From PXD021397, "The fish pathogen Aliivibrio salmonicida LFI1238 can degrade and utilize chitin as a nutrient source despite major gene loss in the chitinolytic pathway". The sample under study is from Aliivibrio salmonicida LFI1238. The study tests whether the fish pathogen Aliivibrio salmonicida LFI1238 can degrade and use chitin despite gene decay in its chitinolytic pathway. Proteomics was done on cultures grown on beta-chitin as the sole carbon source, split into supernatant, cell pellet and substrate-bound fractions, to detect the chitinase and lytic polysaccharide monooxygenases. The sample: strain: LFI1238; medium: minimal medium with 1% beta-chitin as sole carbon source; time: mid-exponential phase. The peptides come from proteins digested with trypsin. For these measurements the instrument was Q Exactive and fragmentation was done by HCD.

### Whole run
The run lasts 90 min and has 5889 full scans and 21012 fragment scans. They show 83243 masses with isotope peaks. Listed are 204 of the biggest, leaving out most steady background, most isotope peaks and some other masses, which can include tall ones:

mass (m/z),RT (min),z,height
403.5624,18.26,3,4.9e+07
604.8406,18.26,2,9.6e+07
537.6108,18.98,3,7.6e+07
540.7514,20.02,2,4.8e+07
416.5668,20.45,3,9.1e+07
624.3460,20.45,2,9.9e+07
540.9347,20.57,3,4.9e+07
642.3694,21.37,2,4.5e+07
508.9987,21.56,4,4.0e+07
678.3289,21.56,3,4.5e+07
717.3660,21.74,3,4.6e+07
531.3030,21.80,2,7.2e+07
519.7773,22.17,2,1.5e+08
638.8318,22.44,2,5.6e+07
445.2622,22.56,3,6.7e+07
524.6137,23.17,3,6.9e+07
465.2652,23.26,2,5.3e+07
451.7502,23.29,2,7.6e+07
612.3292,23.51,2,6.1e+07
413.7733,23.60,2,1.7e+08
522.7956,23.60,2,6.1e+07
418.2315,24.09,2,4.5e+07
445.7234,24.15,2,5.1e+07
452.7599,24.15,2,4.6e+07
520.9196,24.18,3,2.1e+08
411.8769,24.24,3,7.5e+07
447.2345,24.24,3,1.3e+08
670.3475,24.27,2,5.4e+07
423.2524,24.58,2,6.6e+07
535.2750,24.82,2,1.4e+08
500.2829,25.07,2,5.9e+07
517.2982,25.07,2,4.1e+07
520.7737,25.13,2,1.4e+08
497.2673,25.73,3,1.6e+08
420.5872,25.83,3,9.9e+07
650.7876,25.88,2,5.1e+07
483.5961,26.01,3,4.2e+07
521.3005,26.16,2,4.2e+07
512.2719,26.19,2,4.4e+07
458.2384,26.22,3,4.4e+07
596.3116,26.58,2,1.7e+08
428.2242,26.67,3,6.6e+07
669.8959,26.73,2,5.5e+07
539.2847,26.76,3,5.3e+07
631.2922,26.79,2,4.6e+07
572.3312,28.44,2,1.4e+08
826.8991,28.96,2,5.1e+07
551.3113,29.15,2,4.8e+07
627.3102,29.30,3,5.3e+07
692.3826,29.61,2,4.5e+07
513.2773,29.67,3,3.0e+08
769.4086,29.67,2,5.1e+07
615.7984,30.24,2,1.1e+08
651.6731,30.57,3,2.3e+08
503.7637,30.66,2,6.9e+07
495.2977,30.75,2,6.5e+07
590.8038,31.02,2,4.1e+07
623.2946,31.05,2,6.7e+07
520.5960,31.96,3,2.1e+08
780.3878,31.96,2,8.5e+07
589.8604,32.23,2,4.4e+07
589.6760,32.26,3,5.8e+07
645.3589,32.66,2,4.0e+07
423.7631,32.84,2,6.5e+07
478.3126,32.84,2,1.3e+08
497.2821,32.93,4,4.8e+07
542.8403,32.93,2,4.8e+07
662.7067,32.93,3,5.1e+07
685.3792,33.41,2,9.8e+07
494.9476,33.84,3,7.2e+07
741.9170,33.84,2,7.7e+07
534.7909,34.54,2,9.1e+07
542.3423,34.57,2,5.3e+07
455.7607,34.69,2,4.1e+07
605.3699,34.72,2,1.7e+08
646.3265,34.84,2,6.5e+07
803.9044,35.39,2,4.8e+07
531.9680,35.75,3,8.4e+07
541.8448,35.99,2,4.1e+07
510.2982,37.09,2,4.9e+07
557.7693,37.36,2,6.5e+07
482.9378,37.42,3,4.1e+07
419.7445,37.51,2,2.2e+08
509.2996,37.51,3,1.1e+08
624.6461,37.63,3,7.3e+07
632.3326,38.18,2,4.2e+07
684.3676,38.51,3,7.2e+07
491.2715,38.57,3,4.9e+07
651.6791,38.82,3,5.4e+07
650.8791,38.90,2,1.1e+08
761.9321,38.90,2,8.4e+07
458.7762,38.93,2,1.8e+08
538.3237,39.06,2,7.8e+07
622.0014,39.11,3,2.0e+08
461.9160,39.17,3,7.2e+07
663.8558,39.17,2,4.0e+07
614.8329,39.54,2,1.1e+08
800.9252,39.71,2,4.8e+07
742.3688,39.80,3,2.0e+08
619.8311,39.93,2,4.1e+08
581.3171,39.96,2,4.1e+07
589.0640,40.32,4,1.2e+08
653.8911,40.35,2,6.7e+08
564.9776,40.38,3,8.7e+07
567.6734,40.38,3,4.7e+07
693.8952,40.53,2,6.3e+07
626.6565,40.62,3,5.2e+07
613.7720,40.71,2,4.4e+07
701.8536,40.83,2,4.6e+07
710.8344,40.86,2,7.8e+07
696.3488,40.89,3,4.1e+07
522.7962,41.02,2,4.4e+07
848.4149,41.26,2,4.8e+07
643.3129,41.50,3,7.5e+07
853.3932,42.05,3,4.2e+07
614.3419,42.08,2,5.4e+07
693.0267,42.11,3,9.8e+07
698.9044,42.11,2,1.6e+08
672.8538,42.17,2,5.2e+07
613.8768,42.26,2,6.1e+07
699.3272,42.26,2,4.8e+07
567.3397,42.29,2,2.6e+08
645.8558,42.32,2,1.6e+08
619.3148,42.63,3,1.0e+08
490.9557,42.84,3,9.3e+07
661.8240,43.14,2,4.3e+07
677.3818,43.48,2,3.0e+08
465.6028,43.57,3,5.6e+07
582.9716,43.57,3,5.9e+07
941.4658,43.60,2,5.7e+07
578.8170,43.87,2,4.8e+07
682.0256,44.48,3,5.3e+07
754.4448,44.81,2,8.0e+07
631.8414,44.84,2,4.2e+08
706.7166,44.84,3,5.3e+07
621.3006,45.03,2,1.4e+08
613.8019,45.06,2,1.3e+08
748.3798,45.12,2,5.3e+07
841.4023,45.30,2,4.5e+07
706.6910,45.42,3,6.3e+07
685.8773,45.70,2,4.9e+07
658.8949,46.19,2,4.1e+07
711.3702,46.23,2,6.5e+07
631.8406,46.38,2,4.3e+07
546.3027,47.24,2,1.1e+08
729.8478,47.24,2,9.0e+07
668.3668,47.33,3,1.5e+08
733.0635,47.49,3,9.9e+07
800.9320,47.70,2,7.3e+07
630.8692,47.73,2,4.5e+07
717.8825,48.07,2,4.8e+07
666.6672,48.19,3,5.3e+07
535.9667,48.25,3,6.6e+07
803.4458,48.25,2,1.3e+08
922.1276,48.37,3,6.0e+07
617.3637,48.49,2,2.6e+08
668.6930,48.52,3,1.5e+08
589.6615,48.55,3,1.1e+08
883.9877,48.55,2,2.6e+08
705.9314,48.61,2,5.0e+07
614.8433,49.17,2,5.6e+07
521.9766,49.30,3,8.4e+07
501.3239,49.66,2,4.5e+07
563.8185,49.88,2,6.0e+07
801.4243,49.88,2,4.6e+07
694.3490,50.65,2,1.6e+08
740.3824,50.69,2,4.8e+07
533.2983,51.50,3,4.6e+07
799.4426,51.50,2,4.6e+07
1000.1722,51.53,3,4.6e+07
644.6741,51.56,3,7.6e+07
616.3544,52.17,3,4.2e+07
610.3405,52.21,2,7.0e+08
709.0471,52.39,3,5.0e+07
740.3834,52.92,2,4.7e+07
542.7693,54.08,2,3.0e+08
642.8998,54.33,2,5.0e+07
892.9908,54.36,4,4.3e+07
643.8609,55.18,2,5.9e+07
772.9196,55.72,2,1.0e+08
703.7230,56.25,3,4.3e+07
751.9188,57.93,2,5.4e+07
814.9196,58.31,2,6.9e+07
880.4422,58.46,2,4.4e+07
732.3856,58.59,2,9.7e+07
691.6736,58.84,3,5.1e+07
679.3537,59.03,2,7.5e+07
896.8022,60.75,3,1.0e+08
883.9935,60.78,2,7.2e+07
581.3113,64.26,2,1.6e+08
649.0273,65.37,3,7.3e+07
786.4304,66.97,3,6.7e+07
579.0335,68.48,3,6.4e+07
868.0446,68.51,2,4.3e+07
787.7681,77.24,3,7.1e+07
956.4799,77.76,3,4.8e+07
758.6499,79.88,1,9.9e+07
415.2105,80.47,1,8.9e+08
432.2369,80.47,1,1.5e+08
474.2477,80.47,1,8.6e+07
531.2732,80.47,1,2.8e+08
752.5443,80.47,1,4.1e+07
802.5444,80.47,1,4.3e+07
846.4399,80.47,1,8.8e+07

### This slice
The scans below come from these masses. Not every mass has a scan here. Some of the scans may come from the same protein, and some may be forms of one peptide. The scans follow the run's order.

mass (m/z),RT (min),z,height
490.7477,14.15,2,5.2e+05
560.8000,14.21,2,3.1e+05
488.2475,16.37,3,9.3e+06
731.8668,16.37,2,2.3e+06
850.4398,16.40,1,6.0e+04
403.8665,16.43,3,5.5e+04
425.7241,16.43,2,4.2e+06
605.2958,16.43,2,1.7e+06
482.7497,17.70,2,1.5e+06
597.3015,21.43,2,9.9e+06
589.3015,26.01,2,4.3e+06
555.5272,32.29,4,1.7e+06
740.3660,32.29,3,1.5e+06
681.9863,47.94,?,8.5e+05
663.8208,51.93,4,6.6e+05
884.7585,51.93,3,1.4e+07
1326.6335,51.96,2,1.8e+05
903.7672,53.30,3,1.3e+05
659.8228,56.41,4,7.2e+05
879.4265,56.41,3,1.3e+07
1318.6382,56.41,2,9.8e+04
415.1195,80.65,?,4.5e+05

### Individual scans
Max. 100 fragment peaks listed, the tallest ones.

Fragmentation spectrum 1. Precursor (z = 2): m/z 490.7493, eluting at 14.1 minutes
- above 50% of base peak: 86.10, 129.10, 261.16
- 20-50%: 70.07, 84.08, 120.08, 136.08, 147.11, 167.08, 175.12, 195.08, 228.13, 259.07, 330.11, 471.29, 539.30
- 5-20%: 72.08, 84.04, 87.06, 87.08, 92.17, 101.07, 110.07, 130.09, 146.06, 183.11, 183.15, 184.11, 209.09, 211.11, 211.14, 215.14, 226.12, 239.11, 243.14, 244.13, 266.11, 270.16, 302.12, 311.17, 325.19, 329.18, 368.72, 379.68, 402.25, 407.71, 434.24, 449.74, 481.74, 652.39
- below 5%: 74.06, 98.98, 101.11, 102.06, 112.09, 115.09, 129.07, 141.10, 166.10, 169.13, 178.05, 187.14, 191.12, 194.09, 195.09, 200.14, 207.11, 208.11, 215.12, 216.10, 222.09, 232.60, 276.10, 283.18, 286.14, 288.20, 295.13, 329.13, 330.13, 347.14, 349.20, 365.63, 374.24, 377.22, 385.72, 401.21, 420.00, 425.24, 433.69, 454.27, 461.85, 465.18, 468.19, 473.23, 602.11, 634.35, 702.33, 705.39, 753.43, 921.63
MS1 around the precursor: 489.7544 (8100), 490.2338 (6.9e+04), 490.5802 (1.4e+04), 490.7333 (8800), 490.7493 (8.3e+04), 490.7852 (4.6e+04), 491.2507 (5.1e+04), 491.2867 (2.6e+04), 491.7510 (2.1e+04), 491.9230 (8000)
Candidate peptides:
1. QM[Oxidation]AYPINK	very strong, 99%
Assignments:
| m/z | ion |
|---|---|
| 70.07 | immonium P |
| 84.04 | immonium Q-NH3 |
| 84.08 | immonium K-NH3 |
| 86.10 | immonium L/I |
| 87.06 | immonium N |
| 101.07 | a1+ |
| 101.11 | immonium K |
| 129.10 | y1-H2O+ |
| 130.09 | y1-NH3+ |
| 136.08 | immonium Y |
| 147.11 | y1+ |
| 183.15 | int. PI-CO |
| 200.14 | int. IN-CO |
| 211.14 | int. PI |
| 228.13 | int. IN |
| 243.14 | y2-H2O+ |
| 244.13 | y2-NH3+ |
| 259.07 | b2-NH3+ |
| 261.16 | y2+ |
| 276.10 | b2+ |
| 325.19 | int. PIN |
| 329.13 | b3-H2O+ |
| 330.11 | b3-NH3+ |
| 347.14 | b3+ |
| 374.24 | y3+ |
| 454.27 | y4-NH3+ |
| 471.29 | y4+ |
| 481.74 | parent-H2O++ |
| 634.35 | y5+ |
| 702.33 | b6-H2O+ |
| 705.39 | y6+ |

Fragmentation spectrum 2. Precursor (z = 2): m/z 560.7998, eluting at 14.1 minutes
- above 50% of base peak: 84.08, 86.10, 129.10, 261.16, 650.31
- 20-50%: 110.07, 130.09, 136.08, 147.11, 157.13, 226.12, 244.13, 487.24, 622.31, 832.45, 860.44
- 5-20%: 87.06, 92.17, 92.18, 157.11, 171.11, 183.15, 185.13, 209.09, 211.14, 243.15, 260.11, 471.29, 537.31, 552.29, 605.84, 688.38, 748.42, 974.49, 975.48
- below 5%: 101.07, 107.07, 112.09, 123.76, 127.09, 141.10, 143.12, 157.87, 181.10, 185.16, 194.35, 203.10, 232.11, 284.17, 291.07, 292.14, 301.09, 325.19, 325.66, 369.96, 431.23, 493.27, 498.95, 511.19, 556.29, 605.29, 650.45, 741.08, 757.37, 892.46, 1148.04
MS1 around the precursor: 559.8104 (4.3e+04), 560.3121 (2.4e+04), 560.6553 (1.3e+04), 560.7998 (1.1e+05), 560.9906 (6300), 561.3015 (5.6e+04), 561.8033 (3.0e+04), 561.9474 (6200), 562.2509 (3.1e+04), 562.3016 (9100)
Relative to scan 1, the neutral mass is about 140.10 Da heavier. The peaks in common include scan 1's y1+, y2+ and y4+. Shifted by that mass: that scan's b3+ to 487.24 (b4+ here).
Candidate peptides:
1. RQMAYPINK	very strong, 98%
Assignments:
| m/z | ion |
|---|---|
| 84.08 | immonium K-NH3 |
| 86.10 | immonium L/I |
| 87.06 | immonium N |
| 101.07 | immonium Q |
| 112.09 | immonium R-NH3 |
| 129.10 | y1-H2O+ |
| 130.09 | y1-NH3+ |
| 136.08 | immonium Y |
| 147.11 | y1+ |
| 183.15 | int. PI-CO |
| 211.14 | int. PI |
| 232.11 | int. QM-CO |
| 243.15 | y2-H2O+ |
| 244.13 | b4++ |
| 260.11 | int. QM |
| 261.16 | y2+ |
| 325.19 | int. PIN |
| 325.66 | b5++ |
| 471.29 | y4+ |
| 487.24 | b4+ |
| 552.29 | parent-NH3++ |
| 622.31 | a5+ |
| 650.31 | b5+ |
| 832.45 | a7+ |
| 860.44 | b7+ |
| 974.49 | b8+ |

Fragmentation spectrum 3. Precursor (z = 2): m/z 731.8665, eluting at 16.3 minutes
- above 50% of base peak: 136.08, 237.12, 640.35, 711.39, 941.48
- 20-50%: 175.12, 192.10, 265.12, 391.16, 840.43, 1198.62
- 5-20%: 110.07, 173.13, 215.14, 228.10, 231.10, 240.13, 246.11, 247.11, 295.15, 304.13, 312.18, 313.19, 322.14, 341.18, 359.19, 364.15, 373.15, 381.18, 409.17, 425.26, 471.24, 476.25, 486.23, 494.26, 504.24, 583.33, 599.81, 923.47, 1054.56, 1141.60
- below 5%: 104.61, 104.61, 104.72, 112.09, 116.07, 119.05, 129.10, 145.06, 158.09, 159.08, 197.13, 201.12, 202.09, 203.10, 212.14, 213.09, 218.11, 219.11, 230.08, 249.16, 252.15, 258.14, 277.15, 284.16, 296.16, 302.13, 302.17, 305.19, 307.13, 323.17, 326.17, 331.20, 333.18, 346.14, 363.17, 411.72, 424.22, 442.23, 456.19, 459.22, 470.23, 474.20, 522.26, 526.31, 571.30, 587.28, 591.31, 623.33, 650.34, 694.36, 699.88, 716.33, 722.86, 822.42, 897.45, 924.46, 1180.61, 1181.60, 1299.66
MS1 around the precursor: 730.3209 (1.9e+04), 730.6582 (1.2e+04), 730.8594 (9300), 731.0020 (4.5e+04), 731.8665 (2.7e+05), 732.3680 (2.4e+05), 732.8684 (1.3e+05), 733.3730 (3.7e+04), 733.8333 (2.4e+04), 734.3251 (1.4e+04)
Candidate peptides:
1. YTGSITEAGGTIHR	very strong, 99%
Assignments:
| m/z | ion |
|---|---|
| 110.07 | immonium H |
| 112.09 | immonium R-NH3 |
| 136.08 | immonium Y |
| 145.06 | int. GS |
| 158.09 | y1-NH3+ |
| 159.08 | int. TG |
| 173.13 | int. SI-CO |
| 175.12 | y1+ |
| 197.13 | int. IT-H2O |
| 201.12 | int. SI |
| 203.10 | int. TE-CO |
| 213.09 | int. TE-H2O |
| 215.14 | int. IT |
| 228.10 | int. TGS-H2O |
| 231.10 | int. TE |
| 237.12 | a2+ |
| 240.13 | int. GSI-H2O |
| 246.11 | int. TGS |
| 247.11 | b2-H2O+ |
| 258.14 | int. GSI |
| 265.12 | b2+ |
| 284.16 | int. SIT-H2O |
| 295.15 | y2-NH3+ |
| 302.13 | int. TEA |
| 302.17 | int. SIT |
| 304.13 | b3-H2O+ |
| 312.18 | y2+ |
| 322.14 | b3+ |
| 359.19 | int. TGSI |
| 381.18 | a4+ |
| 391.16 | b4-H2O+ |
| 409.17 | b4+ |
| 411.72 | y8-H2O++ |
| 425.26 | y3+ |
| 471.24 | y9++ |
| 494.26 | a5+ |
| 504.24 | b5-H2O+ |
| 522.26 | b5+ |
| 526.31 | y4+ |
| 571.30 | y11++ |
| 583.33 | y5+ |
| 599.81 | y12++ |
| 623.33 | y6-NH3+ |
| 640.35 | y6+ |
| 650.34 | y13++ |
| 694.36 | y7-NH3+ |
| 711.39 | y7+ |
| 722.86 | parent-H2O++ |
| 822.42 | y8-H2O+ |
| 840.43 | y8+ |
| 923.47 | y9-H2O+ |
| 924.46 | y9-NH3+ |
| 941.48 | y9+ |
| 1054.56 | y10+ |
| 1141.60 | y11+ |
| 1180.61 | y12-H2O+ |
| 1181.60 | y12-H2O+ isotope |
| 1198.62 | y12+ |
| 1299.66 | y13+ |

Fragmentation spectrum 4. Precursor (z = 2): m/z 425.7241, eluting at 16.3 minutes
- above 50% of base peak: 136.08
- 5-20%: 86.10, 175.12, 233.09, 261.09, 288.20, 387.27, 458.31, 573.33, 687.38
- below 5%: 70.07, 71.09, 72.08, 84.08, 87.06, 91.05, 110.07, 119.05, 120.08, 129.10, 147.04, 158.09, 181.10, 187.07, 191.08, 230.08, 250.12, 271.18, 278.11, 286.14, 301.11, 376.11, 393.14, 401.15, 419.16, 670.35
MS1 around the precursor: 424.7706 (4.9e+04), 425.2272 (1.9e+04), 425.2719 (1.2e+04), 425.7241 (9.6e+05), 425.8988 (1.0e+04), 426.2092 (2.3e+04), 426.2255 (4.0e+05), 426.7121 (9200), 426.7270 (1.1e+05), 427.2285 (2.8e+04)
Candidate peptides:
1. YNDAVLR	very strong, 99%
Assignments:
| m/z | ion |
|---|---|
| 72.08 | immonium V |
| 86.10 | immonium L/I |
| 87.06 | immonium N |
| 136.08 | immonium Y |
| 158.09 | y1-NH3+ |
| 175.12 | y1+ |
| 187.07 | int. DA |
| 230.08 | int. ND |
| 250.12 | a2+ |
| 261.09 | b2-NH3+ |
| 271.18 | y2-NH3+ |
| 278.11 | b2+ |
| 286.14 | int. DAV |
| 288.20 | y2+ |
| 301.11 | int. NDA |
| 376.11 | b3-NH3+ |
| 387.27 | y3+ |
| 393.14 | b3+ |
| 458.31 | y4+ |
| 573.33 | y5+ |
| 670.35 | y6-NH3+ |
| 687.38 | y6+ |

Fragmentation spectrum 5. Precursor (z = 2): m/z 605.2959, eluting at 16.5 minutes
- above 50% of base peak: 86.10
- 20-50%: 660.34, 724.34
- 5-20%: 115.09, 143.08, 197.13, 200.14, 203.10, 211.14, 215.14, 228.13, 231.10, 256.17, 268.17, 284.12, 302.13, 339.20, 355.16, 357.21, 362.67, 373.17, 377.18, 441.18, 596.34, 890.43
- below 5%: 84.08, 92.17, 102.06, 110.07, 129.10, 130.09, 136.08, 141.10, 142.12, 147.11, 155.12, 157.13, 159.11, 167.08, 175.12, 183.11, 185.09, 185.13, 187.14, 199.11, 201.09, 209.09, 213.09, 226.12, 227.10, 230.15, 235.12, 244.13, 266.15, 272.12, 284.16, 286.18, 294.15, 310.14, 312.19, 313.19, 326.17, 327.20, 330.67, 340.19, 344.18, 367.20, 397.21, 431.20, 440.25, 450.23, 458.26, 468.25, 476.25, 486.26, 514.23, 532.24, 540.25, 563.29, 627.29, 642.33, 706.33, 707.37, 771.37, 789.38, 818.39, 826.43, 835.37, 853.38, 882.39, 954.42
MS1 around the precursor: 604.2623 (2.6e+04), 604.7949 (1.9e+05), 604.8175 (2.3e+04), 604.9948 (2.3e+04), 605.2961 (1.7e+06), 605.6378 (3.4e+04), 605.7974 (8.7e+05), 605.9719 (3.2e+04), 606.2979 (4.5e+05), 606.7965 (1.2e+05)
Candidate peptides:
1. AAITEPSVM[Oxidation]M[Oxidation]K	very strong, 99%
Assignments:
| m/z | ion |
|---|---|
| 84.08 | immonium K-NH3 |
| 86.10 | immonium L/I |
| 102.06 | immonium E |
| 115.09 | a2+ |
| 129.10 | y1-H2O+ |
| 130.09 | y1-NH3+ |
| 143.08 | b2+ |
| 147.11 | y1+ |
| 157.13 | int. AI-CO |
| 167.08 | int. PS-H2O |
| 185.09 | int. PS |
| 185.13 | int. AI |
| 187.14 | int. IT-CO |
| 197.13 | int. IT-H2O |
| 199.11 | int. EP-CO |
| 203.10 | int. TE-CO |
| 209.09 | int. EP-H2O |
| 213.09 | int. TE-H2O |
| 215.14 | int. IT |
| 227.10 | int. EP |
| 230.15 | y2-CH4SO+ |
| 231.10 | int. TE |
| 256.17 | b3+ |
| 266.15 | int. PSV-H2O |
| 268.17 | int. AIT-H2O |
| 284.16 | int. PSV |
| 286.18 | int. AIT |
| 294.15 | y2+ |
| 326.17 | int. ITE-H2O |
| 330.67 | y6-CH4SO++ |
| 339.20 | b4-H2O+ |
| 344.18 | int. ITE |
| 357.21 | b4+ |
| 362.67 | y6++ |
| 377.18 | y3-CH4SO+ |
| 431.20 | int. PSVM[Oxidation] |
| 441.18 | y3+ |
| 458.26 | a5+ |
| 468.25 | b5-H2O+ |
| 476.25 | y4-CH4SO+ |
| 486.26 | b5+ |
| 540.25 | y4+ |
| 563.29 | y5-CH4SO+ |
| 627.29 | y5+ |
| 660.34 | y6-CH4SO+ |
| 706.33 | y6-H2O+ |
| 724.34 | y6+ |
| 789.38 | y7-CH4SO+ |
| 835.37 | y7-H2O+ |
| 853.38 | y7+ |
| 890.43 | y8-CH4SO+ |
| 954.42 | y8+ |

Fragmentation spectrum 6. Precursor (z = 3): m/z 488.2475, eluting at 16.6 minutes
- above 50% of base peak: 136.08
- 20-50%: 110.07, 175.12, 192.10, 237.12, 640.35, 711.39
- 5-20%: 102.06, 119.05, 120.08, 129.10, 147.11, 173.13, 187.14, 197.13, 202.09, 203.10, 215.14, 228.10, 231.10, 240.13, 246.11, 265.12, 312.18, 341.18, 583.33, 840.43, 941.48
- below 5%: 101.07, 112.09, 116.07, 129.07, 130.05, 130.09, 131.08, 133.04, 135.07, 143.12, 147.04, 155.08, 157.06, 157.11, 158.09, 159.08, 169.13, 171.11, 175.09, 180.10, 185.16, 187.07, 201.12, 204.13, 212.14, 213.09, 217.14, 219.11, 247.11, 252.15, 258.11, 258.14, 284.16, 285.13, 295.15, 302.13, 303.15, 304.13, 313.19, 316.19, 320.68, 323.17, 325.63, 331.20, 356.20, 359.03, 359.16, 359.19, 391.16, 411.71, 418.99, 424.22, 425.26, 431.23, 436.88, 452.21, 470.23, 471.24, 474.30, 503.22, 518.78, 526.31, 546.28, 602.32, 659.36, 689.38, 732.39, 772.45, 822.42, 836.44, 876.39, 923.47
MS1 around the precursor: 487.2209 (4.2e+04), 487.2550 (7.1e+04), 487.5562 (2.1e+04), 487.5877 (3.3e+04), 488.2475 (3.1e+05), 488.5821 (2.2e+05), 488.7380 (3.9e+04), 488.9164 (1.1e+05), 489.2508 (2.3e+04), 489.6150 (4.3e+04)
The same neutral mass as scan 3, in a different charge state and at about the same time. The peaks in common include that scan's y3+, y4+, y5+, y6+, y7+, y8+, y9+ and y9++.
Candidate peptides:
1. YTGSITEAGGTIHR	very strong, 99%
Assignments:
| m/z | ion |
|---|---|
| 101.07 | int. AG-CO |
| 102.06 | immonium E |
| 110.07 | immonium H |
| 112.09 | immonium R-NH3 |
| 129.07 | int. AG |
| 131.08 | int. TG-CO |
| 136.08 | immonium Y |
| 157.11 | y1-H2O+ |
| 158.09 | y1-NH3+ |
| 159.08 | int. TG |
| 173.13 | int. SI-CO |
| 175.12 | y1+ |
| 187.14 | int. IT-CO |
| 197.13 | int. IT-H2O |
| 201.12 | int. SI |
| 203.10 | int. TE-CO |
| 213.09 | int. TE-H2O |
| 215.14 | int. IT |
| 228.10 | int. TGS-H2O |
| 231.10 | int. TE |
| 237.12 | a2+ |
| 240.13 | int. GSI-H2O |
| 246.11 | int. TGS |
| 247.11 | b2-H2O+ |
| 258.11 | int. EAG |
| 258.14 | int. GSI |
| 265.12 | b2+ |
| 295.15 | y2-NH3+ |
| 302.13 | int. TEA |
| 304.13 | b3-H2O+ |
| 312.18 | y2+ |
| 320.68 | y6++ |
| 356.20 | y7++ |
| 359.16 | int. TEAG |
| 359.19 | int. TGSI |
| 391.16 | b4-H2O+ |
| 411.71 | y8-H2O++ |
| 425.26 | y3+ |
| 471.24 | y9++ |
| 518.78 | y10-H2O++ |
| 526.31 | y4+ |
| 583.33 | y5+ |
| 640.35 | y6+ |
| 711.39 | y7+ |
| 822.42 | y8-H2O+ |
| 840.43 | y8+ |
| 923.47 | y9-H2O+ |
| 941.48 | y9+ |

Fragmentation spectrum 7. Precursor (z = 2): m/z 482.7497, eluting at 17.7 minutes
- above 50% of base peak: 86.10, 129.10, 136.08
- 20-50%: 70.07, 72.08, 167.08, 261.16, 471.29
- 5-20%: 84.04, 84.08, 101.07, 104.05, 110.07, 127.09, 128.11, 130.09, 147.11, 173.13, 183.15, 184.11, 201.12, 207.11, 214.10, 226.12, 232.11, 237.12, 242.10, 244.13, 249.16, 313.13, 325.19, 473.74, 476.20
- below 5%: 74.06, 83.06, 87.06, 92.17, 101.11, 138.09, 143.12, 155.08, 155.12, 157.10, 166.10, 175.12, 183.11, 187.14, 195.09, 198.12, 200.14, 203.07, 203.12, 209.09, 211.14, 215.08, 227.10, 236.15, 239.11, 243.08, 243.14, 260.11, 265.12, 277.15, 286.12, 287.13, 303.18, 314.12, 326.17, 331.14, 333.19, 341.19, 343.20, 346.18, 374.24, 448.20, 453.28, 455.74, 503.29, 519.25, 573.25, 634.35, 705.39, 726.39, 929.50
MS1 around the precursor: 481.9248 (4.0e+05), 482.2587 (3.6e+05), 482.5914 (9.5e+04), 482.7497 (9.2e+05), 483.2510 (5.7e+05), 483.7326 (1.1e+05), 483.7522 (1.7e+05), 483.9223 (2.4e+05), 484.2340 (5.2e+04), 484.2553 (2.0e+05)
Compared with scan 1, this peptide measures about 16.00 Da lighter. Recurring here: that scan's y1+, y2+, y3+, y4+, y5+ and y6+. Moved by the same mass: that scan's b2+ to 260.11, b3+ to 331.14.
Candidate peptides:
1. QMAYPINK	very strong, 99%
Assignments:
| m/z | ion |
|---|---|
| 70.07 | immonium P |
| 84.04 | immonium Q-NH3 |
| 84.08 | immonium K-NH3 |
| 86.10 | immonium L/I |
| 87.06 | immonium N |
| 101.07 | a1+ |
| 101.11 | immonium K |
| 104.05 | immonium M |
| 129.10 | y1-H2O+ |
| 130.09 | y1-NH3+ |
| 136.08 | immonium Y |
| 147.11 | y1+ |
| 183.15 | int. PI-CO |
| 211.14 | int. PI |
| 232.11 | a2+ |
| 236.15 | y4++ |
| 242.10 | b2-H2O+ |
| 243.08 | b2-NH3+ |
| 243.14 | y2-H2O+ |
| 244.13 | y2-NH3+ |
| 260.11 | b2+ |
| 261.16 | y2+ |
| 313.13 | b3-H2O+ |
| 314.12 | b3-NH3+ |
| 325.19 | int. PIN |
| 331.14 | b3+ |
| 374.24 | y3+ |
| 453.28 | y4-H2O+ |
| 471.29 | y4+ |
| 473.74 | parent-H2O++ |
| 476.20 | b4-H2O+ |
| 573.25 | b5-H2O+ |
| 634.35 | y5+ |
| 705.39 | y6+ |

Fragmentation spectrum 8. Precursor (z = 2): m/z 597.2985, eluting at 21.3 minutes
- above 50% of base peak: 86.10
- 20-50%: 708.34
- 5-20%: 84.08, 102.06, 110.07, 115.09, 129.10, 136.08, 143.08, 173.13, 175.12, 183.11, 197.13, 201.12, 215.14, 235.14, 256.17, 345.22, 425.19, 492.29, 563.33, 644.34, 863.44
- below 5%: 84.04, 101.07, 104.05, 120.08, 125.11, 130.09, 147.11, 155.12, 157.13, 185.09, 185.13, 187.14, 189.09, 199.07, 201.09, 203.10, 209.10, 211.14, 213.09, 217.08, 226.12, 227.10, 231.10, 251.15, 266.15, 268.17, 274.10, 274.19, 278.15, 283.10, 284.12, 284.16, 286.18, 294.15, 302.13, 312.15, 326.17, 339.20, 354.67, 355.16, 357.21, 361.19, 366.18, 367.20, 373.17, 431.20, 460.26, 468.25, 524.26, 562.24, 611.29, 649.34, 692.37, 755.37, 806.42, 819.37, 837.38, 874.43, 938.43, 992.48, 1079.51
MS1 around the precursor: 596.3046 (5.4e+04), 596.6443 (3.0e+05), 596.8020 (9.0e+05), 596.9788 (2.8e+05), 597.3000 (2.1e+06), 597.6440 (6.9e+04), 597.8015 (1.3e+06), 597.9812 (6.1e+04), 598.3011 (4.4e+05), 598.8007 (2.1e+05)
Against scan 5, this peptide measures about 15.99 Da lighter. The peaks in common include scan 5's b2+, b3+, b4+ and y1+. Moved by the same mass: that scan's y2+ to 278.15, y3+ to 425.19, y4+ to 524.26, y5+ to 611.29, y6+ to 708.34.
Candidate peptides:
1. AAITEPSVM[Oxidation]MK	weak, 50%
2. AAITEPSVMM[Oxidation]K	weak, 45%
The site of the modification is ambiguous.
Assignments (best match):
| m/z | ion |
|---|---|
| 84.04 | immonium E-H2O |
| 84.08 | immonium K-NH3 |
| 86.10 | immonium L/I |
| 102.06 | immonium E |
| 104.05 | immonium M |
| 115.09 | a2+ |
| 129.10 | y1-H2O+ |
| 130.09 | y1-NH3+ |
| 143.08 | b2+ |
| 147.11 | y1+ |
| 157.13 | int. AI-CO |
| 185.09 | int. PS |
| 185.13 | int. AI |
| 187.14 | int. IT-CO |
| 197.13 | int. IT-H2O |
| 203.10 | int. TE-CO |
| 213.09 | int. TE-H2O |
| 215.14 | int. IT |
| 227.10 | int. EP |
| 231.10 | int. TE |
| 256.17 | b3+ |
| 266.15 | int. PSV-H2O |
| 268.17 | int. AIT-H2O |
| 278.15 | y2+ |
| 284.16 | int. PSV |
| 286.18 | int. AIT |
| 339.20 | b4-H2O+ |
| 354.67 | y6++ |
| 357.21 | b4+ |
| 361.19 | y3-CH4SO+ |
| 425.19 | y3+ |
| 431.20 | int. PSVM[Oxidation] |
| 460.26 | y4-CH4SO+ |
| 468.25 | b5-H2O+ |
| 524.26 | y4+ |
| 562.24 | int. PSVM[Oxidation]M |
| 611.29 | y5+ |
| 644.34 | y6-CH4SO+ |
| 708.34 | y6+ |
| 819.37 | y7-H2O+ |
| 837.38 | y7+ |
| 874.43 | y8-CH4SO+ |
| 938.43 | y8+ |

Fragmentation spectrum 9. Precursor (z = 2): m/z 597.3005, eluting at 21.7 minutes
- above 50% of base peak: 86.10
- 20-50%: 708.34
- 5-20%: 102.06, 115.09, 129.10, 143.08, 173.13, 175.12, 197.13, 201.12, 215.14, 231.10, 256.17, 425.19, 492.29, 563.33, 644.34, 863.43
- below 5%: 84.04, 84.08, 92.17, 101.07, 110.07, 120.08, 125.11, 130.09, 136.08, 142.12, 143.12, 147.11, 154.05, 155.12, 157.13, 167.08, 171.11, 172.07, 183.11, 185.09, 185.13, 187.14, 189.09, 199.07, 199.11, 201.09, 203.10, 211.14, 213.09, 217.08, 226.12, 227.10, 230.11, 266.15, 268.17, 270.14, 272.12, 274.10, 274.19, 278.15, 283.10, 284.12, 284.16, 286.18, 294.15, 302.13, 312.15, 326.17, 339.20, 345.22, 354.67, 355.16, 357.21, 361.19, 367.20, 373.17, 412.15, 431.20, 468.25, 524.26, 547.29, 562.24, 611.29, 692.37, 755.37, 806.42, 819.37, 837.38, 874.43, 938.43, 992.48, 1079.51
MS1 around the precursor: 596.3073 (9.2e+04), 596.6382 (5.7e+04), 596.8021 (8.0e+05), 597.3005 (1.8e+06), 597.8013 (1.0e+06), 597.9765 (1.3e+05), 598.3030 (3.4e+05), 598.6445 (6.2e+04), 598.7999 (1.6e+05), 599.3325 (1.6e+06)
Against scan 5, this peptide measures about 15.99 Da lighter. The peaks in common include that scan's b2+, b3+, b4+, y1+ and y2+. Moved by the same mass, divided by the ion's charge: scan 5's y3+ to 425.19, y4+ to 524.26, y5+ to 611.29, y6+ to 708.34, y6++ to 354.67.
Candidate peptides:
1. AAITEPSVMM[Oxidation]K	weak, 50%
2. AAITEPSVM[Oxidation]MK	weak, 50%
The site of the modification is ambiguous.
Assignments (best match):
| m/z | ion |
|---|---|
| 84.04 | immonium E-H2O |
| 84.08 | immonium K-NH3 |
| 86.10 | immonium L/I |
| 102.06 | immonium E |
| 115.09 | a2+ |
| 129.10 | y1-H2O+ |
| 130.09 | y1-NH3+ |
| 143.08 | b2+ |
| 147.11 | y1+ |
| 157.13 | int. AI-CO |
| 167.08 | int. PS-H2O |
| 185.09 | int. PS |
| 185.13 | int. AI |
| 187.14 | int. IT-CO |
| 197.13 | int. IT-H2O |
| 199.11 | int. EP-CO |
| 203.10 | int. TE-CO |
| 213.09 | int. TE-H2O |
| 215.14 | int. IT |
| 227.10 | int. EP |
| 231.10 | int. TE |
| 256.17 | b3+ |
| 266.15 | int. PSV-H2O |
| 268.17 | int. AIT-H2O |
| 284.16 | int. PSV |
| 286.18 | int. AIT |
| 294.15 | y2+ |
| 339.20 | b4-H2O+ |
| 354.67 | y6++ |
| 357.21 | b4+ |
| 361.19 | y3-CH4SO+ |
| 425.19 | y3+ |
| 468.25 | b5-H2O+ |
| 524.26 | y4+ |
| 547.29 | y5-CH4SO+ |
| 562.24 | int. PSVMM[Oxidation] |
| 611.29 | y5+ |
| 644.34 | y6-CH4SO+ |
| 708.34 | y6+ |
| 819.37 | y7-H2O+ |
| 837.38 | y7+ |
| 874.43 | y8-CH4SO+ |
| 938.43 | y8+ |

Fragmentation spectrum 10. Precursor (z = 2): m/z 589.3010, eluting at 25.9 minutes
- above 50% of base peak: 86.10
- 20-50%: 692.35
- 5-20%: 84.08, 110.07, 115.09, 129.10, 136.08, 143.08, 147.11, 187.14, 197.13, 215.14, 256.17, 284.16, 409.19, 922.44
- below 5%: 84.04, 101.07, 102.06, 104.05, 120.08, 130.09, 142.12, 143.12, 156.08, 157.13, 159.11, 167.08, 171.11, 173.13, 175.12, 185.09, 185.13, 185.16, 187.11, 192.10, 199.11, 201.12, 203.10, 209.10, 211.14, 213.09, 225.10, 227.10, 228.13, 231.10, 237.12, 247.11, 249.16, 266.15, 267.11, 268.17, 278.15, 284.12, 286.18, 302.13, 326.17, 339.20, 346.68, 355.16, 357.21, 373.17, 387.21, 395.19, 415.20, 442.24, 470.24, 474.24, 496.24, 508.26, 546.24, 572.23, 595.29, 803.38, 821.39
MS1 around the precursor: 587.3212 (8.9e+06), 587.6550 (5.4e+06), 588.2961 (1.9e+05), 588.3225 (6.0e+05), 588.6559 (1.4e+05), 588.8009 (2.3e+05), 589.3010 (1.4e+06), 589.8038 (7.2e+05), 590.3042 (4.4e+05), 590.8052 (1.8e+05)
Compared with scan 5, the neutral mass is about 31.99 Da lighter. Shared peaks include scan 5's b2+, b3+, b4+ and y1+. Shifted by that mass, divided by the ion's charge: that scan's y3+ to 409.19, y4+ to 508.26, y5+ to 595.29, y6+ to 692.35, y6++ to 346.68.
Candidate peptides:
1. AAITEPSVMMK	very strong, 99%
Assignments:
| m/z | ion |
|---|---|
| 84.04 | immonium E-H2O |
| 84.08 | immonium K-NH3 |
| 86.10 | immonium L/I |
| 102.06 | immonium E |
| 104.05 | immonium M |
| 115.09 | a2+ |
| 129.10 | y1-H2O+ |
| 130.09 | y1-NH3+ |
| 143.08 | b2+ |
| 147.11 | y1+ |
| 157.13 | int. AI-CO |
| 159.11 | int. SV-CO |
| 167.08 | int. PS-H2O |
| 185.09 | int. PS |
| 185.13 | int. AI |
| 187.11 | int. SV |
| 187.14 | int. IT-CO |
| 197.13 | int. IT-H2O |
| 199.11 | int. EP-CO |
| 203.10 | int. TE-CO |
| 213.09 | int. TE-H2O |
| 215.14 | int. IT |
| 227.10 | int. EP |
| 231.10 | int. TE |
| 256.17 | b3+ |
| 266.15 | int. PSV-H2O |
| 268.17 | int. AIT-H2O |
| 278.15 | y2+ |
| 284.16 | int. PSV |
| 286.18 | int. AIT |
| 339.20 | b4-H2O+ |
| 346.68 | y6++ |
| 357.21 | b4+ |
| 409.19 | y3+ |
| 415.20 | int. PSVM |
| 508.26 | y4+ |
| 546.24 | int. PSVMM |
| 595.29 | y5+ |
| 692.35 | y6+ |
| 803.38 | y7-H2O+ |
| 821.39 | y7+ |
| 922.44 | y8+ |

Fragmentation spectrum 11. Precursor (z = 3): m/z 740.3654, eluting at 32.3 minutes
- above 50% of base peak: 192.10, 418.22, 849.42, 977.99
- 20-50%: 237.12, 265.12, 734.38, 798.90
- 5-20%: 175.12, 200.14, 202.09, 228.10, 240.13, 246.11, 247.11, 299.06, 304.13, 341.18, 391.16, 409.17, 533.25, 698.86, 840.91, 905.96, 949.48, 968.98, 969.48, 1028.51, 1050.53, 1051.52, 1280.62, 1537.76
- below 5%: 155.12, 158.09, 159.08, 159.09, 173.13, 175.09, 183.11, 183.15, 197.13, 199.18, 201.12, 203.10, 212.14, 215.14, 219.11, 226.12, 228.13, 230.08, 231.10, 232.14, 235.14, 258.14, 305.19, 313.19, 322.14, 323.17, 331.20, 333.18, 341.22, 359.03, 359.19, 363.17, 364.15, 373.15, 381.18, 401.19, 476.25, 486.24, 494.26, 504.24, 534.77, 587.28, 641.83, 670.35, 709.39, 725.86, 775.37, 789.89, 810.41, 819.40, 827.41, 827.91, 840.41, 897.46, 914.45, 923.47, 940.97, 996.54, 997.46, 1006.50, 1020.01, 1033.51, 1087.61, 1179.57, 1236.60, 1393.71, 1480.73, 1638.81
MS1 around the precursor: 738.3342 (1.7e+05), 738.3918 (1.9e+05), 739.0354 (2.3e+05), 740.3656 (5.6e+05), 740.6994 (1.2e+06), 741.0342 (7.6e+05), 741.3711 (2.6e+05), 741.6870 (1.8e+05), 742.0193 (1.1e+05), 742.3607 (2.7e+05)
Relative to scan 6, the neutral mass is about 756.35 Da heavier. Recurring here: scan 6's b2+ and y1+. Shifted by that mass, divided by the ion's charge: that scan's y6++ to 698.86 (y12++ here), y7++ to 734.38 (y13++ here), y9++ to 849.42 (y15++ here).
Candidate peptides:
1. YTGSITEAGGTIHRLEDWGR	very strong, 99%
Assignments:
| m/z | ion |
|---|---|
| 158.09 | y1-NH3+ |
| 159.08 | int. TG |
| 159.09 | immonium W |
| 173.13 | int. SI-CO |
| 175.12 | y1+ |
| 183.11 | int. SI-H2O |
| 197.13 | int. IT-H2O |
| 201.12 | int. SI |
| 203.10 | int. TE-CO |
| 215.14 | int. IT |
| 228.10 | int. TGS-H2O |
| 231.10 | int. TE |
| 232.14 | y2+ |
| 237.12 | a2+ |
| 240.13 | int. GSI-H2O |
| 246.11 | int. TGS |
| 247.11 | b2-H2O+ |
| 258.14 | int. GSI |
| 265.12 | b2+ |
| 304.13 | b3-H2O+ |
| 322.14 | b3+ |
| 359.19 | int. TGSI |
| 381.18 | a4+ |
| 391.16 | b4-H2O+ |
| 401.19 | y3-NH3+ |
| 409.17 | b4+ |
| 418.22 | y3+ |
| 504.24 | b5-H2O+ |
| 533.25 | y4+ |
| 534.77 | y8++ |
| 641.83 | y10++ |
| 670.35 | y11++ |
| 698.86 | y12++ |
| 725.86 | y13-NH3++ |
| 734.38 | y13++ |
| 775.37 | y6+ |
| 789.89 | y14-H2O++ |
| 798.90 | y14++ |
| 840.41 | y15-H2O++ |
| 840.91 | y15-NH3++ |
| 849.42 | y15++ |
| 905.96 | y16++ |
| 914.45 | y7-NH3+ |
| 940.97 | y17-NH3++ |
| 949.48 | y17++ |
| 968.98 | y18-H2O++ |
| 969.48 | y18-NH3++ |
| 977.99 | y18++ |
| 1020.01 | y19-NH3++ |
| 1028.51 | y19++ |
| 1050.53 | y8-H2O+ |

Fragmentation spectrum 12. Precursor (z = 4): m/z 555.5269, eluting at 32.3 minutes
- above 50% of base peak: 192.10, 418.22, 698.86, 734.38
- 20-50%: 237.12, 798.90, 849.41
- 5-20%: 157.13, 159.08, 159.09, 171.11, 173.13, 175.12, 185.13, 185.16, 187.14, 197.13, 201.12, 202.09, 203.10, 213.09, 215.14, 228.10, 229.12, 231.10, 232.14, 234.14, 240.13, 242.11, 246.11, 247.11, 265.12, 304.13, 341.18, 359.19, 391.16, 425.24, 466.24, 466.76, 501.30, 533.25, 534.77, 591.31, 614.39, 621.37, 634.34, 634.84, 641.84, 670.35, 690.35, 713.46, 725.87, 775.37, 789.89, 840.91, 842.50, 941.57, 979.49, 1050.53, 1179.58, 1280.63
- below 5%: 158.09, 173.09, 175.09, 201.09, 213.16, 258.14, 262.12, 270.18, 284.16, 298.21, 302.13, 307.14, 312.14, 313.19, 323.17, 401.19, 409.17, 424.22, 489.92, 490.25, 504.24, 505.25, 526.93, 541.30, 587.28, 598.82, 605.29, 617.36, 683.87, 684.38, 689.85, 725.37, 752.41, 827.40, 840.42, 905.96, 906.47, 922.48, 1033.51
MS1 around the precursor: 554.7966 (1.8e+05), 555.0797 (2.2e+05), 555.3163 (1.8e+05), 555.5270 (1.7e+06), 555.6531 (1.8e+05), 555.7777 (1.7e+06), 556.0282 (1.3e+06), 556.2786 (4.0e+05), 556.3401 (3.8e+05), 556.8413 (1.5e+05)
The same neutral mass as scan 11, in a different charge state and at about the same time. The peaks in common include that scan's y8++, y10++, y11++, y12++, y13++, y14++, y15++ and y16++.
Candidate peptides:
1. YTGSITEAGGTIHRLEDWGR	very strong, 99%
Assignments:
| m/z | ion |
|---|---|
| 158.09 | y1-NH3+ |
| 159.08 | int. TG |
| 159.09 | immonium W |
| 173.09 | int. EA-CO |
| 173.13 | int. SI-CO |
| 175.12 | y1+ |
| 187.14 | int. IT-CO |
| 197.13 | int. IT-H2O |
| 201.09 | int. EA |
| 201.12 | int. SI |
| 203.10 | int. TE-CO |
| 213.09 | int. TE-H2O |
| 215.14 | int. IT |
| 228.10 | int. TGS-H2O |
| 231.10 | int. TE |
| 232.14 | y2+ |
| 237.12 | a2+ |
| 240.13 | int. GSI-H2O |
| 246.11 | int. TGS |
| 247.11 | b2-H2O+ |
| 258.14 | int. GSI |
| 265.12 | b2+ |
| 302.13 | int. TEA |
| 304.13 | b3-H2O+ |
| 359.19 | int. TGSI |
| 391.16 | b4-H2O+ |
| 401.19 | y3-NH3+ |
| 409.17 | b4+ |
| 418.22 | y3+ |
| 466.24 | y7++ |
| 489.92 | y13+++ |
| 490.25 | y13+++ isotope |
| 504.24 | b5-H2O+ |
| 533.25 | y4+ |
| 534.77 | y8++ |
| 591.31 | y9++ |
| 605.29 | b6-H2O+ |
| 641.84 | y10++ |
| 670.35 | y11++ |
| 689.85 | y12-H2O++ |
| 690.35 | y12-NH3++ |
| 698.86 | y12++ |
| 725.37 | y13-H2O++ |
| 725.87 | y13-NH3++ |
| 734.38 | y13++ |
| 775.37 | y6+ |
| 789.89 | y14-H2O++ |
| 798.90 | y14++ |
| 840.42 | y15-H2O++ |
| 840.91 | y15-NH3++ |
| 849.41 | y15++ |
| 905.96 | y16++ |
| 906.47 | y16++ isotope |

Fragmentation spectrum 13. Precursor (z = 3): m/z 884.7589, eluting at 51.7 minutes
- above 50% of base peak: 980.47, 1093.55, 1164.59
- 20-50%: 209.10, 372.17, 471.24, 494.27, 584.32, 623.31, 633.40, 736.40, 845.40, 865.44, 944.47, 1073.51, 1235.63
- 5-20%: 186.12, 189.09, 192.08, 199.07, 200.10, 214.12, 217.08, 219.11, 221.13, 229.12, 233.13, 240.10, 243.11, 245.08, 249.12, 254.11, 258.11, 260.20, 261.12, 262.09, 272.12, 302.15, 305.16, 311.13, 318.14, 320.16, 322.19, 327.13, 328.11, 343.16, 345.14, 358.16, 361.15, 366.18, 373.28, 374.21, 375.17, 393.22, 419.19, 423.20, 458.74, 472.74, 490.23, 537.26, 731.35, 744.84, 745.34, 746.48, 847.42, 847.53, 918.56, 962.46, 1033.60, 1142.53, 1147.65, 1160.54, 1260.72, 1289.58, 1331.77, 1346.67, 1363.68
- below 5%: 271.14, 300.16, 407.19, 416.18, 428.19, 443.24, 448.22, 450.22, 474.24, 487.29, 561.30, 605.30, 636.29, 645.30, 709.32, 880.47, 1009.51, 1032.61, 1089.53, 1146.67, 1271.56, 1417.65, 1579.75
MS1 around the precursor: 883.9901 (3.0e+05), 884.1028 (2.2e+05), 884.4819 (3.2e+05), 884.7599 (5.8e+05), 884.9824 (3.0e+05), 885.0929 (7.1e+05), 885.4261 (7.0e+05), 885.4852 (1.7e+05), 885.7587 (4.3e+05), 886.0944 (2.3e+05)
Candidate peptides:
1. AHYVLM[Oxidation]NVESEQAAIDELETAFR	very strong, 99%
Assignments:
| m/z | ion |
|---|---|
| 186.12 | int. NV-CO |
| 189.09 | int. ES-CO |
| 199.07 | int. ES-H2O |
| 200.10 | int. QA |
| 209.10 | b2+ |
| 214.12 | int. NV |
| 217.08 | int. ES |
| 219.11 | int. AF |
| 229.12 | int. VE |
| 240.10 | int. EQ-H2O |
| 245.08 | int. DE |
| 258.11 | int. EQ |
| 262.09 | int. M[Oxidation]N |
| 271.14 | int. QAA |
| 300.16 | int. AID |
| 302.15 | int. TAF-H2O |
| 305.16 | y2-NH3+ |
| 320.16 | int. TAF |
| 322.19 | y2+ |
| 327.13 | int. SEQ-H2O |
| 343.16 | int. NVE |
| 345.14 | int. SEQ |
| 358.16 | int. IDE |
| 361.15 | int. M[Oxidation]NV |
| 366.18 | b6++ |
| 372.17 | b3+ |
| 375.17 | int. LM[Oxidation]N |
| 393.22 | y3+ |
| 416.18 | int. SEQA |
| 423.20 | b7++ |
| 443.24 | a4+ |
| 471.24 | b4+ |
| 472.74 | b8++ |
| 474.24 | int. VLM[Oxidation]N |
| 494.27 | y4+ |
| 537.26 | b9++ |
| 584.32 | b5+ |
| 605.30 | y5-H2O+ |
| 623.31 | y5+ |
| 636.29 | b11-H2O++ |
| 645.30 | b11++ |
| 709.32 | b12++ |
| 731.35 | b6+ |
| 736.40 | y6+ |
| 744.84 | b13++ |
| 745.34 | b13++ isotope |
| 845.40 | b7+ |
| 847.42 | y7-H2O+ |
| 865.44 | y7+ |
| 880.47 | b8-CH4SO+ |
| 944.47 | b8+ |
| 962.46 | y8-H2O+ |
| 980.47 | y8+ |
| 1009.51 | b9-CH4SO+ |
| 1073.51 | b9+ |
| 1093.55 | y9+ |
| 1142.53 | b10-H2O+ |
| 1160.54 | b10+ |
| 1164.59 | y10+ |
| 1235.63 | y11+ |
| 1271.56 | b11-H2O+ |
| 1289.58 | b11+ |
| 1346.67 | y12-NH3+ |
| 1363.68 | y12+ |
| 1417.65 | b12+ |
| 1579.75 | y14+ |

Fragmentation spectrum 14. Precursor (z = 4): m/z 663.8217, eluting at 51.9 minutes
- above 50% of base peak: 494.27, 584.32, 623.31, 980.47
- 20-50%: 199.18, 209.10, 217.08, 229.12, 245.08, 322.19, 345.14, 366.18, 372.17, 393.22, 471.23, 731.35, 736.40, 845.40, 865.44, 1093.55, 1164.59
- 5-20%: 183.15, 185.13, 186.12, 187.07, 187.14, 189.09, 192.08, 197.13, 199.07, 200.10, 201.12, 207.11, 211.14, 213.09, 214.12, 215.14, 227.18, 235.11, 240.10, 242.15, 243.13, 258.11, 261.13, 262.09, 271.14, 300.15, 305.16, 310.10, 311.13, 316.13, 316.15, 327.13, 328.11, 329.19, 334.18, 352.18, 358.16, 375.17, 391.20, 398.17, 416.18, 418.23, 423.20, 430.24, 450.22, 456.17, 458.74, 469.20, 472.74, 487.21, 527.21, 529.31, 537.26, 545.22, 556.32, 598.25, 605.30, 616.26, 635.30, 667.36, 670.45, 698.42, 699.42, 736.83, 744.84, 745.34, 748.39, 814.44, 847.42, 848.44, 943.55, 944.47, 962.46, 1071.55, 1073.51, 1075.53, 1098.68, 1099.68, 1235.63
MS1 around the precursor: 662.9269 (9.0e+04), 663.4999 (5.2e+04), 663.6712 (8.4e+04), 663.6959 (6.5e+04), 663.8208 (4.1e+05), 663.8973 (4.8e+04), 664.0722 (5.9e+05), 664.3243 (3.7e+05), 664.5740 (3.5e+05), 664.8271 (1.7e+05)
Same neutral mass as scan 13, in a different charge state and at about the same time. Shared peaks include scan 13's y4+, y5+, y6+, y7+, y8+, y9+, y10+ and y11+.
Candidate peptides:
1. AHYVLM[Oxidation]NVESEQAAIDELETAFR	very strong, 99%
Assignments:
| m/z | ion |
|---|---|
| 185.13 | int. AI |
| 186.12 | int. NV-CO |
| 189.09 | int. ES-CO |
| 199.07 | int. ES-H2O |
| 200.10 | int. QA |
| 201.12 | int. VE-CO |
| 209.10 | b2+ |
| 214.12 | int. NV |
| 215.14 | int. EL-CO |
| 217.08 | int. ES |
| 229.12 | int. VE |
| 240.10 | int. EQ-H2O |
| 243.13 | int. EL |
| 245.08 | int. DE |
| 258.11 | int. EQ |
| 261.13 | int. LM[Oxidation] |
| 262.09 | int. M[Oxidation]N |
| 271.14 | int. QAA |
| 300.15 | int. AID |
| 305.16 | y2-NH3+ |
| 316.15 | int. VES |
| 322.19 | y2+ |
| 327.13 | int. SEQ-H2O |
| 345.14 | int. SEQ |
| 358.16 | int. IDE |
| 366.18 | b6++ |
| 372.17 | b3+ |
| 375.17 | int. LM[Oxidation]N |
| 393.22 | y3+ |
| 416.18 | int. SEQA |
| 423.20 | b7++ |
| 471.23 | b4+ |
| 472.74 | b8++ |
| 494.27 | y4+ |
| 537.26 | b9++ |
| 556.32 | a5+ |
| 584.32 | b5+ |
| 605.30 | y5-H2O+ |
| 623.31 | y5+ |
| 667.36 | b6-CH4SO+ |
| 731.35 | b6+ |
| 736.40 | y6+ |
| 744.84 | b13++ |
| 745.34 | b13++ isotope |
| 845.40 | b7+ |
| 865.44 | y7+ |
| 944.47 | b8+ |
| 962.46 | y8-H2O+ |
| 980.47 | y8+ |
| 1073.51 | b9+ |
| 1093.55 | y9+ |
| 1164.59 | y10+ |
| 1235.63 | y11+ |

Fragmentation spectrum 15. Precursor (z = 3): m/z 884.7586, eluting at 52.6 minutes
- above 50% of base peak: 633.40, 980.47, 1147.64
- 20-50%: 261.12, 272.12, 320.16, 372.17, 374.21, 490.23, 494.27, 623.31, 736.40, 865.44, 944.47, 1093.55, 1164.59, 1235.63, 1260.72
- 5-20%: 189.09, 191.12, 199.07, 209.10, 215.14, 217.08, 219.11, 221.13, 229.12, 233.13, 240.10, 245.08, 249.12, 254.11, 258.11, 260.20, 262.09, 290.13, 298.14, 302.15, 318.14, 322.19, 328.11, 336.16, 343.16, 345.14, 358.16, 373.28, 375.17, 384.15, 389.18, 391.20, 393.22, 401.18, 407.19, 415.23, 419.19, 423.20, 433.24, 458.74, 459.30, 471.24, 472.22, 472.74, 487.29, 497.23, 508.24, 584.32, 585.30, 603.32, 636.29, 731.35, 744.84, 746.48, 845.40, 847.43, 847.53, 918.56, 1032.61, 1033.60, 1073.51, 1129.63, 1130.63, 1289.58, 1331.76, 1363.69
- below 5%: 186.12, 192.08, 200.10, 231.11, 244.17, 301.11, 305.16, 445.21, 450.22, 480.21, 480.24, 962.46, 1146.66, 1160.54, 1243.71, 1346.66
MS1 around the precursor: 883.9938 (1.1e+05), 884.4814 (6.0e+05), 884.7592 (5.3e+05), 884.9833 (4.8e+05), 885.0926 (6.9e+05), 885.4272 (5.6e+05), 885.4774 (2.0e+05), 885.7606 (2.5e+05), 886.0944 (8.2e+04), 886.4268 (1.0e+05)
The same precursor as scan 13. Recurring here: that scan's y5+, y6+, y7+, y8+, y9+, y10+, y11+ and y12+.
Candidate peptides:
1. AHYVLM[Oxidation]NVESEQAAIDELETAFR	very strong, 99%
Assignments:
| m/z | ion |
|---|---|
| 209.10 | b2+ |
| 302.15 | int. TAF-H2O |
| 305.16 | y2-NH3+ |
| 320.16 | int. TAF |
| 322.19 | y2+ |
| 343.16 | int. NVE |
| 345.14 | int. SEQ |
| 358.16 | int. IDE |
| 372.17 | b3+ |
| 375.17 | int. LM[Oxidation]N |
| 393.22 | y3+ |
| 423.20 | b7++ |
| 471.24 | b4+ |
| 472.74 | b8++ |
| 494.27 | y4+ |
| 584.32 | b5+ |
| 623.31 | y5+ |
| 636.29 | b11-H2O++ |
| 731.35 | b6+ |
| 736.40 | y6+ |
| 744.84 | b13++ |
| 845.40 | b7+ |
| 847.43 | y7-H2O+ |
| 865.44 | y7+ |
| 944.47 | b8+ |
| 962.46 | y8-H2O+ |
| 980.47 | y8+ |
| 1073.51 | b9+ |
| 1093.55 | y9+ |
| 1160.54 | b10+ |
| 1164.59 | y10+ |
| 1235.63 | y11+ |
| 1289.58 | b11+ |
| 1346.66 | y12-NH3+ |
| 1363.69 | y12+ |

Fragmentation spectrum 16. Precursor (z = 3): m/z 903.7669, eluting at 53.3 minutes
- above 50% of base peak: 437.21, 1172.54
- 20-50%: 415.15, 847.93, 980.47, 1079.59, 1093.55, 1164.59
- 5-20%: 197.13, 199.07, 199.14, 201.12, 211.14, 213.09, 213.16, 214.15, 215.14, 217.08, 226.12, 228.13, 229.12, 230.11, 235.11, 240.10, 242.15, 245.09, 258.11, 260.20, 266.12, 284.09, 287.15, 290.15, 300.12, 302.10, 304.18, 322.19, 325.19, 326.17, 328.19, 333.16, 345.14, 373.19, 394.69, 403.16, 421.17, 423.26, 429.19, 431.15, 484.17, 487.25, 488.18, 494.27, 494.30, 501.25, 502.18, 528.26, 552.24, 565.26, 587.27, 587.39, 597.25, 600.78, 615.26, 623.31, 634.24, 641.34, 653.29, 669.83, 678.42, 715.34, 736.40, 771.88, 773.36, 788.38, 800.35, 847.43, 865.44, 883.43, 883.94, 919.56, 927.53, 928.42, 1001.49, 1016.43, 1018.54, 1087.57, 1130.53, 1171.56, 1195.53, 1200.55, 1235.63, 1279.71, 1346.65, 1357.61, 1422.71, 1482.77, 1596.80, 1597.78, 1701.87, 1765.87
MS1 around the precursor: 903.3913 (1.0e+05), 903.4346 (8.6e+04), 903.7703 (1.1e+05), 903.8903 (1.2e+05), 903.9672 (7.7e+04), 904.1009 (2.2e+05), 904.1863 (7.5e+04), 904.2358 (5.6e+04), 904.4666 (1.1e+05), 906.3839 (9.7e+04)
Relative to scan 14, this peptide measures about 57.02 Da heavier. Recurring here: that scan's y4+, y5+, y6+, y7+, y8+, y9+, y10+ and y11+. Shifted by that mass: scan 14's b2+ to 266.12, b3+ to 429.19, b4+ to 528.26, b5+ to 641.34, b6+ to 788.38.
Candidate peptides:
1. [Carbamidomethyl]-AHYVLM[Oxidation]NVESEQAAIDELETAFR	weak, 60%
2. AH[Carbamidomethyl]YVLM[Oxidation]NVESEQAAIDELETAFR	very weak, 15%
3. something else	very weak, 25%
The site of the modification is ambiguous.
Assignments (best match):
| m/z | ion |
|---|---|
| 266.12 | b2+ |
| 304.18 | y2-H2O+ |
| 322.19 | y2+ |
| 345.14 | int. SEQ |
| 394.69 | b6++ |
| 429.19 | b3+ |
| 494.27 | y4+ |
| 501.25 | b8++ |
| 528.26 | b4+ |
| 623.31 | y5+ |
| 641.34 | b5+ |
| 736.40 | y6+ |
| 773.36 | b13++ |
| 788.38 | b6+ |
| 800.35 | b14-NH3++ |
| 847.43 | y7-H2O+ |
| 865.44 | y7+ |
| 980.47 | y8+ |
| 1001.49 | b8+ |
| 1093.55 | y9+ |
| 1130.53 | b9+ |
| 1164.59 | y10+ |
| 1235.63 | y11+ |
| 1346.65 | y12-NH3+ |

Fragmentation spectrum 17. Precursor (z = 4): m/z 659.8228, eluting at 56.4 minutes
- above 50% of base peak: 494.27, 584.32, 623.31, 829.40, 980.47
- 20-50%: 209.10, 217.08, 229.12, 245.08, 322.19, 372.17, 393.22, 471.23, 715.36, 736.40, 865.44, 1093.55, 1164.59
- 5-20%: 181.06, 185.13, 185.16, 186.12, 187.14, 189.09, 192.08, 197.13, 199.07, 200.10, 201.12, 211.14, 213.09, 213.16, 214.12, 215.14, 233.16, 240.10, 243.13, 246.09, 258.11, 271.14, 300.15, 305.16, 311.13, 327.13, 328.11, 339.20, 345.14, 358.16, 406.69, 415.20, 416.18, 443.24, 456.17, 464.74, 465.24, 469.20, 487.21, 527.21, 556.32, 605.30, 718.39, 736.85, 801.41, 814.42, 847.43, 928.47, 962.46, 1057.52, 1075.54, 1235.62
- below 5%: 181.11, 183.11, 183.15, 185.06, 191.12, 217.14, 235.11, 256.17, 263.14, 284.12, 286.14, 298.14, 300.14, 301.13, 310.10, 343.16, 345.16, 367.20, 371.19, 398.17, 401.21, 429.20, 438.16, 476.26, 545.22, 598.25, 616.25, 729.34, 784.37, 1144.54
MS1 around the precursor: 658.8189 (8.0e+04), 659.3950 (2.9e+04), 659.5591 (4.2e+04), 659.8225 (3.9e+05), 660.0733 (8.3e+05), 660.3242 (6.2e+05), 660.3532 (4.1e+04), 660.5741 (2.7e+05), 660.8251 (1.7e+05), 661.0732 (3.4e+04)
Relative to scan 15, the neutral mass is about 15.99 Da lighter. Recurring here: that scan's y4+, y5+, y6+, y7+, y8+, y9+, y10+ and y11+. Moved by the same mass, divided by the ion's charge: scan 15's b6+ to 715.36, b7+ to 829.40, b7++ to 415.20, b8+ to 928.47, b8++ to 464.74.
Candidate peptides:
1. AHYVLMNVESEQAAIDELETAFR	very strong, 99%
Assignments:
| m/z | ion |
|---|---|
| 181.11 | a2+ |
| 185.13 | int. AI |
| 185.16 | int. VL-CO |
| 186.12 | int. NV-CO |
| 189.09 | int. ES-CO |
| 199.07 | int. ES-H2O |
| 200.10 | int. QA |
| 201.12 | int. VE-CO |
| 209.10 | b2+ |
| 213.16 | int. VL |
| 214.12 | int. NV |
| 215.14 | int. EL-CO |
| 217.08 | int. ES |
| 229.12 | int. VE |
| 240.10 | int. EQ-H2O |
| 243.13 | int. EL |
| 245.08 | int. DE |
| 246.09 | int. MN |
| 256.17 | int. AAI |
| 258.11 | int. EQ |
| 263.14 | int. YV |
| 271.14 | int. QAA |
| 300.15 | int. AID |
| 301.13 | int. HY |
| 305.16 | y2-NH3+ |
| 322.19 | y2+ |
| 327.13 | int. SEQ-H2O |
| 343.16 | int. NVE |
| 345.14 | int. SEQ |
| 345.16 | int. MNV |
| 358.16 | int. IDE |
| 371.19 | int. AAID |
| 372.17 | b3+ |
| 393.22 | y3+ |
| 406.69 | b7-NH3++ |
| 415.20 | b7++ |
| 416.18 | int. SEQA |
| 429.20 | int. AIDE |
| 443.24 | a4+ |
| 464.74 | b8++ |
| 471.23 | b4+ |
| 476.26 | y4-H2O+ |
| 494.27 | y4+ |
| 556.32 | a5+ |
| 584.32 | b5+ |
| 605.30 | y5-H2O+ |
| 623.31 | y5+ |
| 715.36 | b6+ |
| 718.39 | y6-H2O+ |
| 736.40 | y6+ |
| 736.85 | b13++ |
| 801.41 | a7+ |
| 829.40 | b7+ |
| 847.43 | y7-H2O+ |
| 865.44 | y7+ |
| 928.47 | b8+ |
| 962.46 | y8-H2O+ |
| 980.47 | y8+ |
| 1057.52 | b9+ |
| 1075.54 | y9-H2O+ |
| 1093.55 | y9+ |
| 1144.54 | b10+ |
| 1164.59 | y10+ |
| 1235.62 | y11+ |

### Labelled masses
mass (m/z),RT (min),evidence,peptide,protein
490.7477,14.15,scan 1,QM[Oxidation]AYPINK,rpsF
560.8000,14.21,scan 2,RQMAYPINK,rpsF
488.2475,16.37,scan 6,YTGSITEAGGTIHR,rpsF
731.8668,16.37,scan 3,YTGSITEAGGTIHR,rpsF
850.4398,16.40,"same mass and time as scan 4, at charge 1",YNDAVLR,rpsF
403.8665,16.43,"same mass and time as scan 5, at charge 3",AAITEPSVM[Oxidation]M[Oxidation]K,rpsF
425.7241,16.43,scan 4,YNDAVLR,rpsF
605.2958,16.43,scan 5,AAITEPSVM[Oxidation]M[Oxidation]K,rpsF
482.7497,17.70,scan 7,QMAYPINK,rpsF
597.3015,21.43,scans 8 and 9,AAITEPSVM[Oxidation]MK (site uncertain),rpsF
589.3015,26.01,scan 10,AAITEPSVMMK,rpsF
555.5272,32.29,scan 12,YTGSITEAGGTIHRLEDWGR,rpsF
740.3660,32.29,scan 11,YTGSITEAGGTIHRLEDWGR,rpsF
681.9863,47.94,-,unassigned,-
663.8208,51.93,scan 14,AHYVLM[Oxidation]NVESEQAAIDELETAFR,rpsF
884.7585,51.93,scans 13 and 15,AHYVLM[Oxidation]NVESEQAAIDELETAFR,rpsF
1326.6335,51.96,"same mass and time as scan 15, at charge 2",AHYVLM[Oxidation]NVESEQAAIDELETAFR,rpsF
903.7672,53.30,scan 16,[Carbamidomethyl]-AHYVLM[Oxidation]NVESEQAAIDELETAFR (uncertain),"rpsF, if the peptide is right"
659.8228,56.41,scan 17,AHYVLMNVESEQAAIDELETAFR,rpsF
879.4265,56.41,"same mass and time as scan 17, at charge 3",AHYVLMNVESEQAAIDELETAFR,rpsF
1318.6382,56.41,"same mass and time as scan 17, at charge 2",AHYVLMNVESEQAAIDELETAFR,rpsF
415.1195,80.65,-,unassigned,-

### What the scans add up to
- Scans 1, 2, 3, 4, 5, 6, 7, 8, 9, 10, 11, 12, 13, 14, 15 and 17: 7 peptides of Small ribosomal subunit protein bS6 (rpsF, B6EMP6). These scans cover residues 25-53, 57-86 and 94-104 of its 126 residues. Scan 16 may belong here too.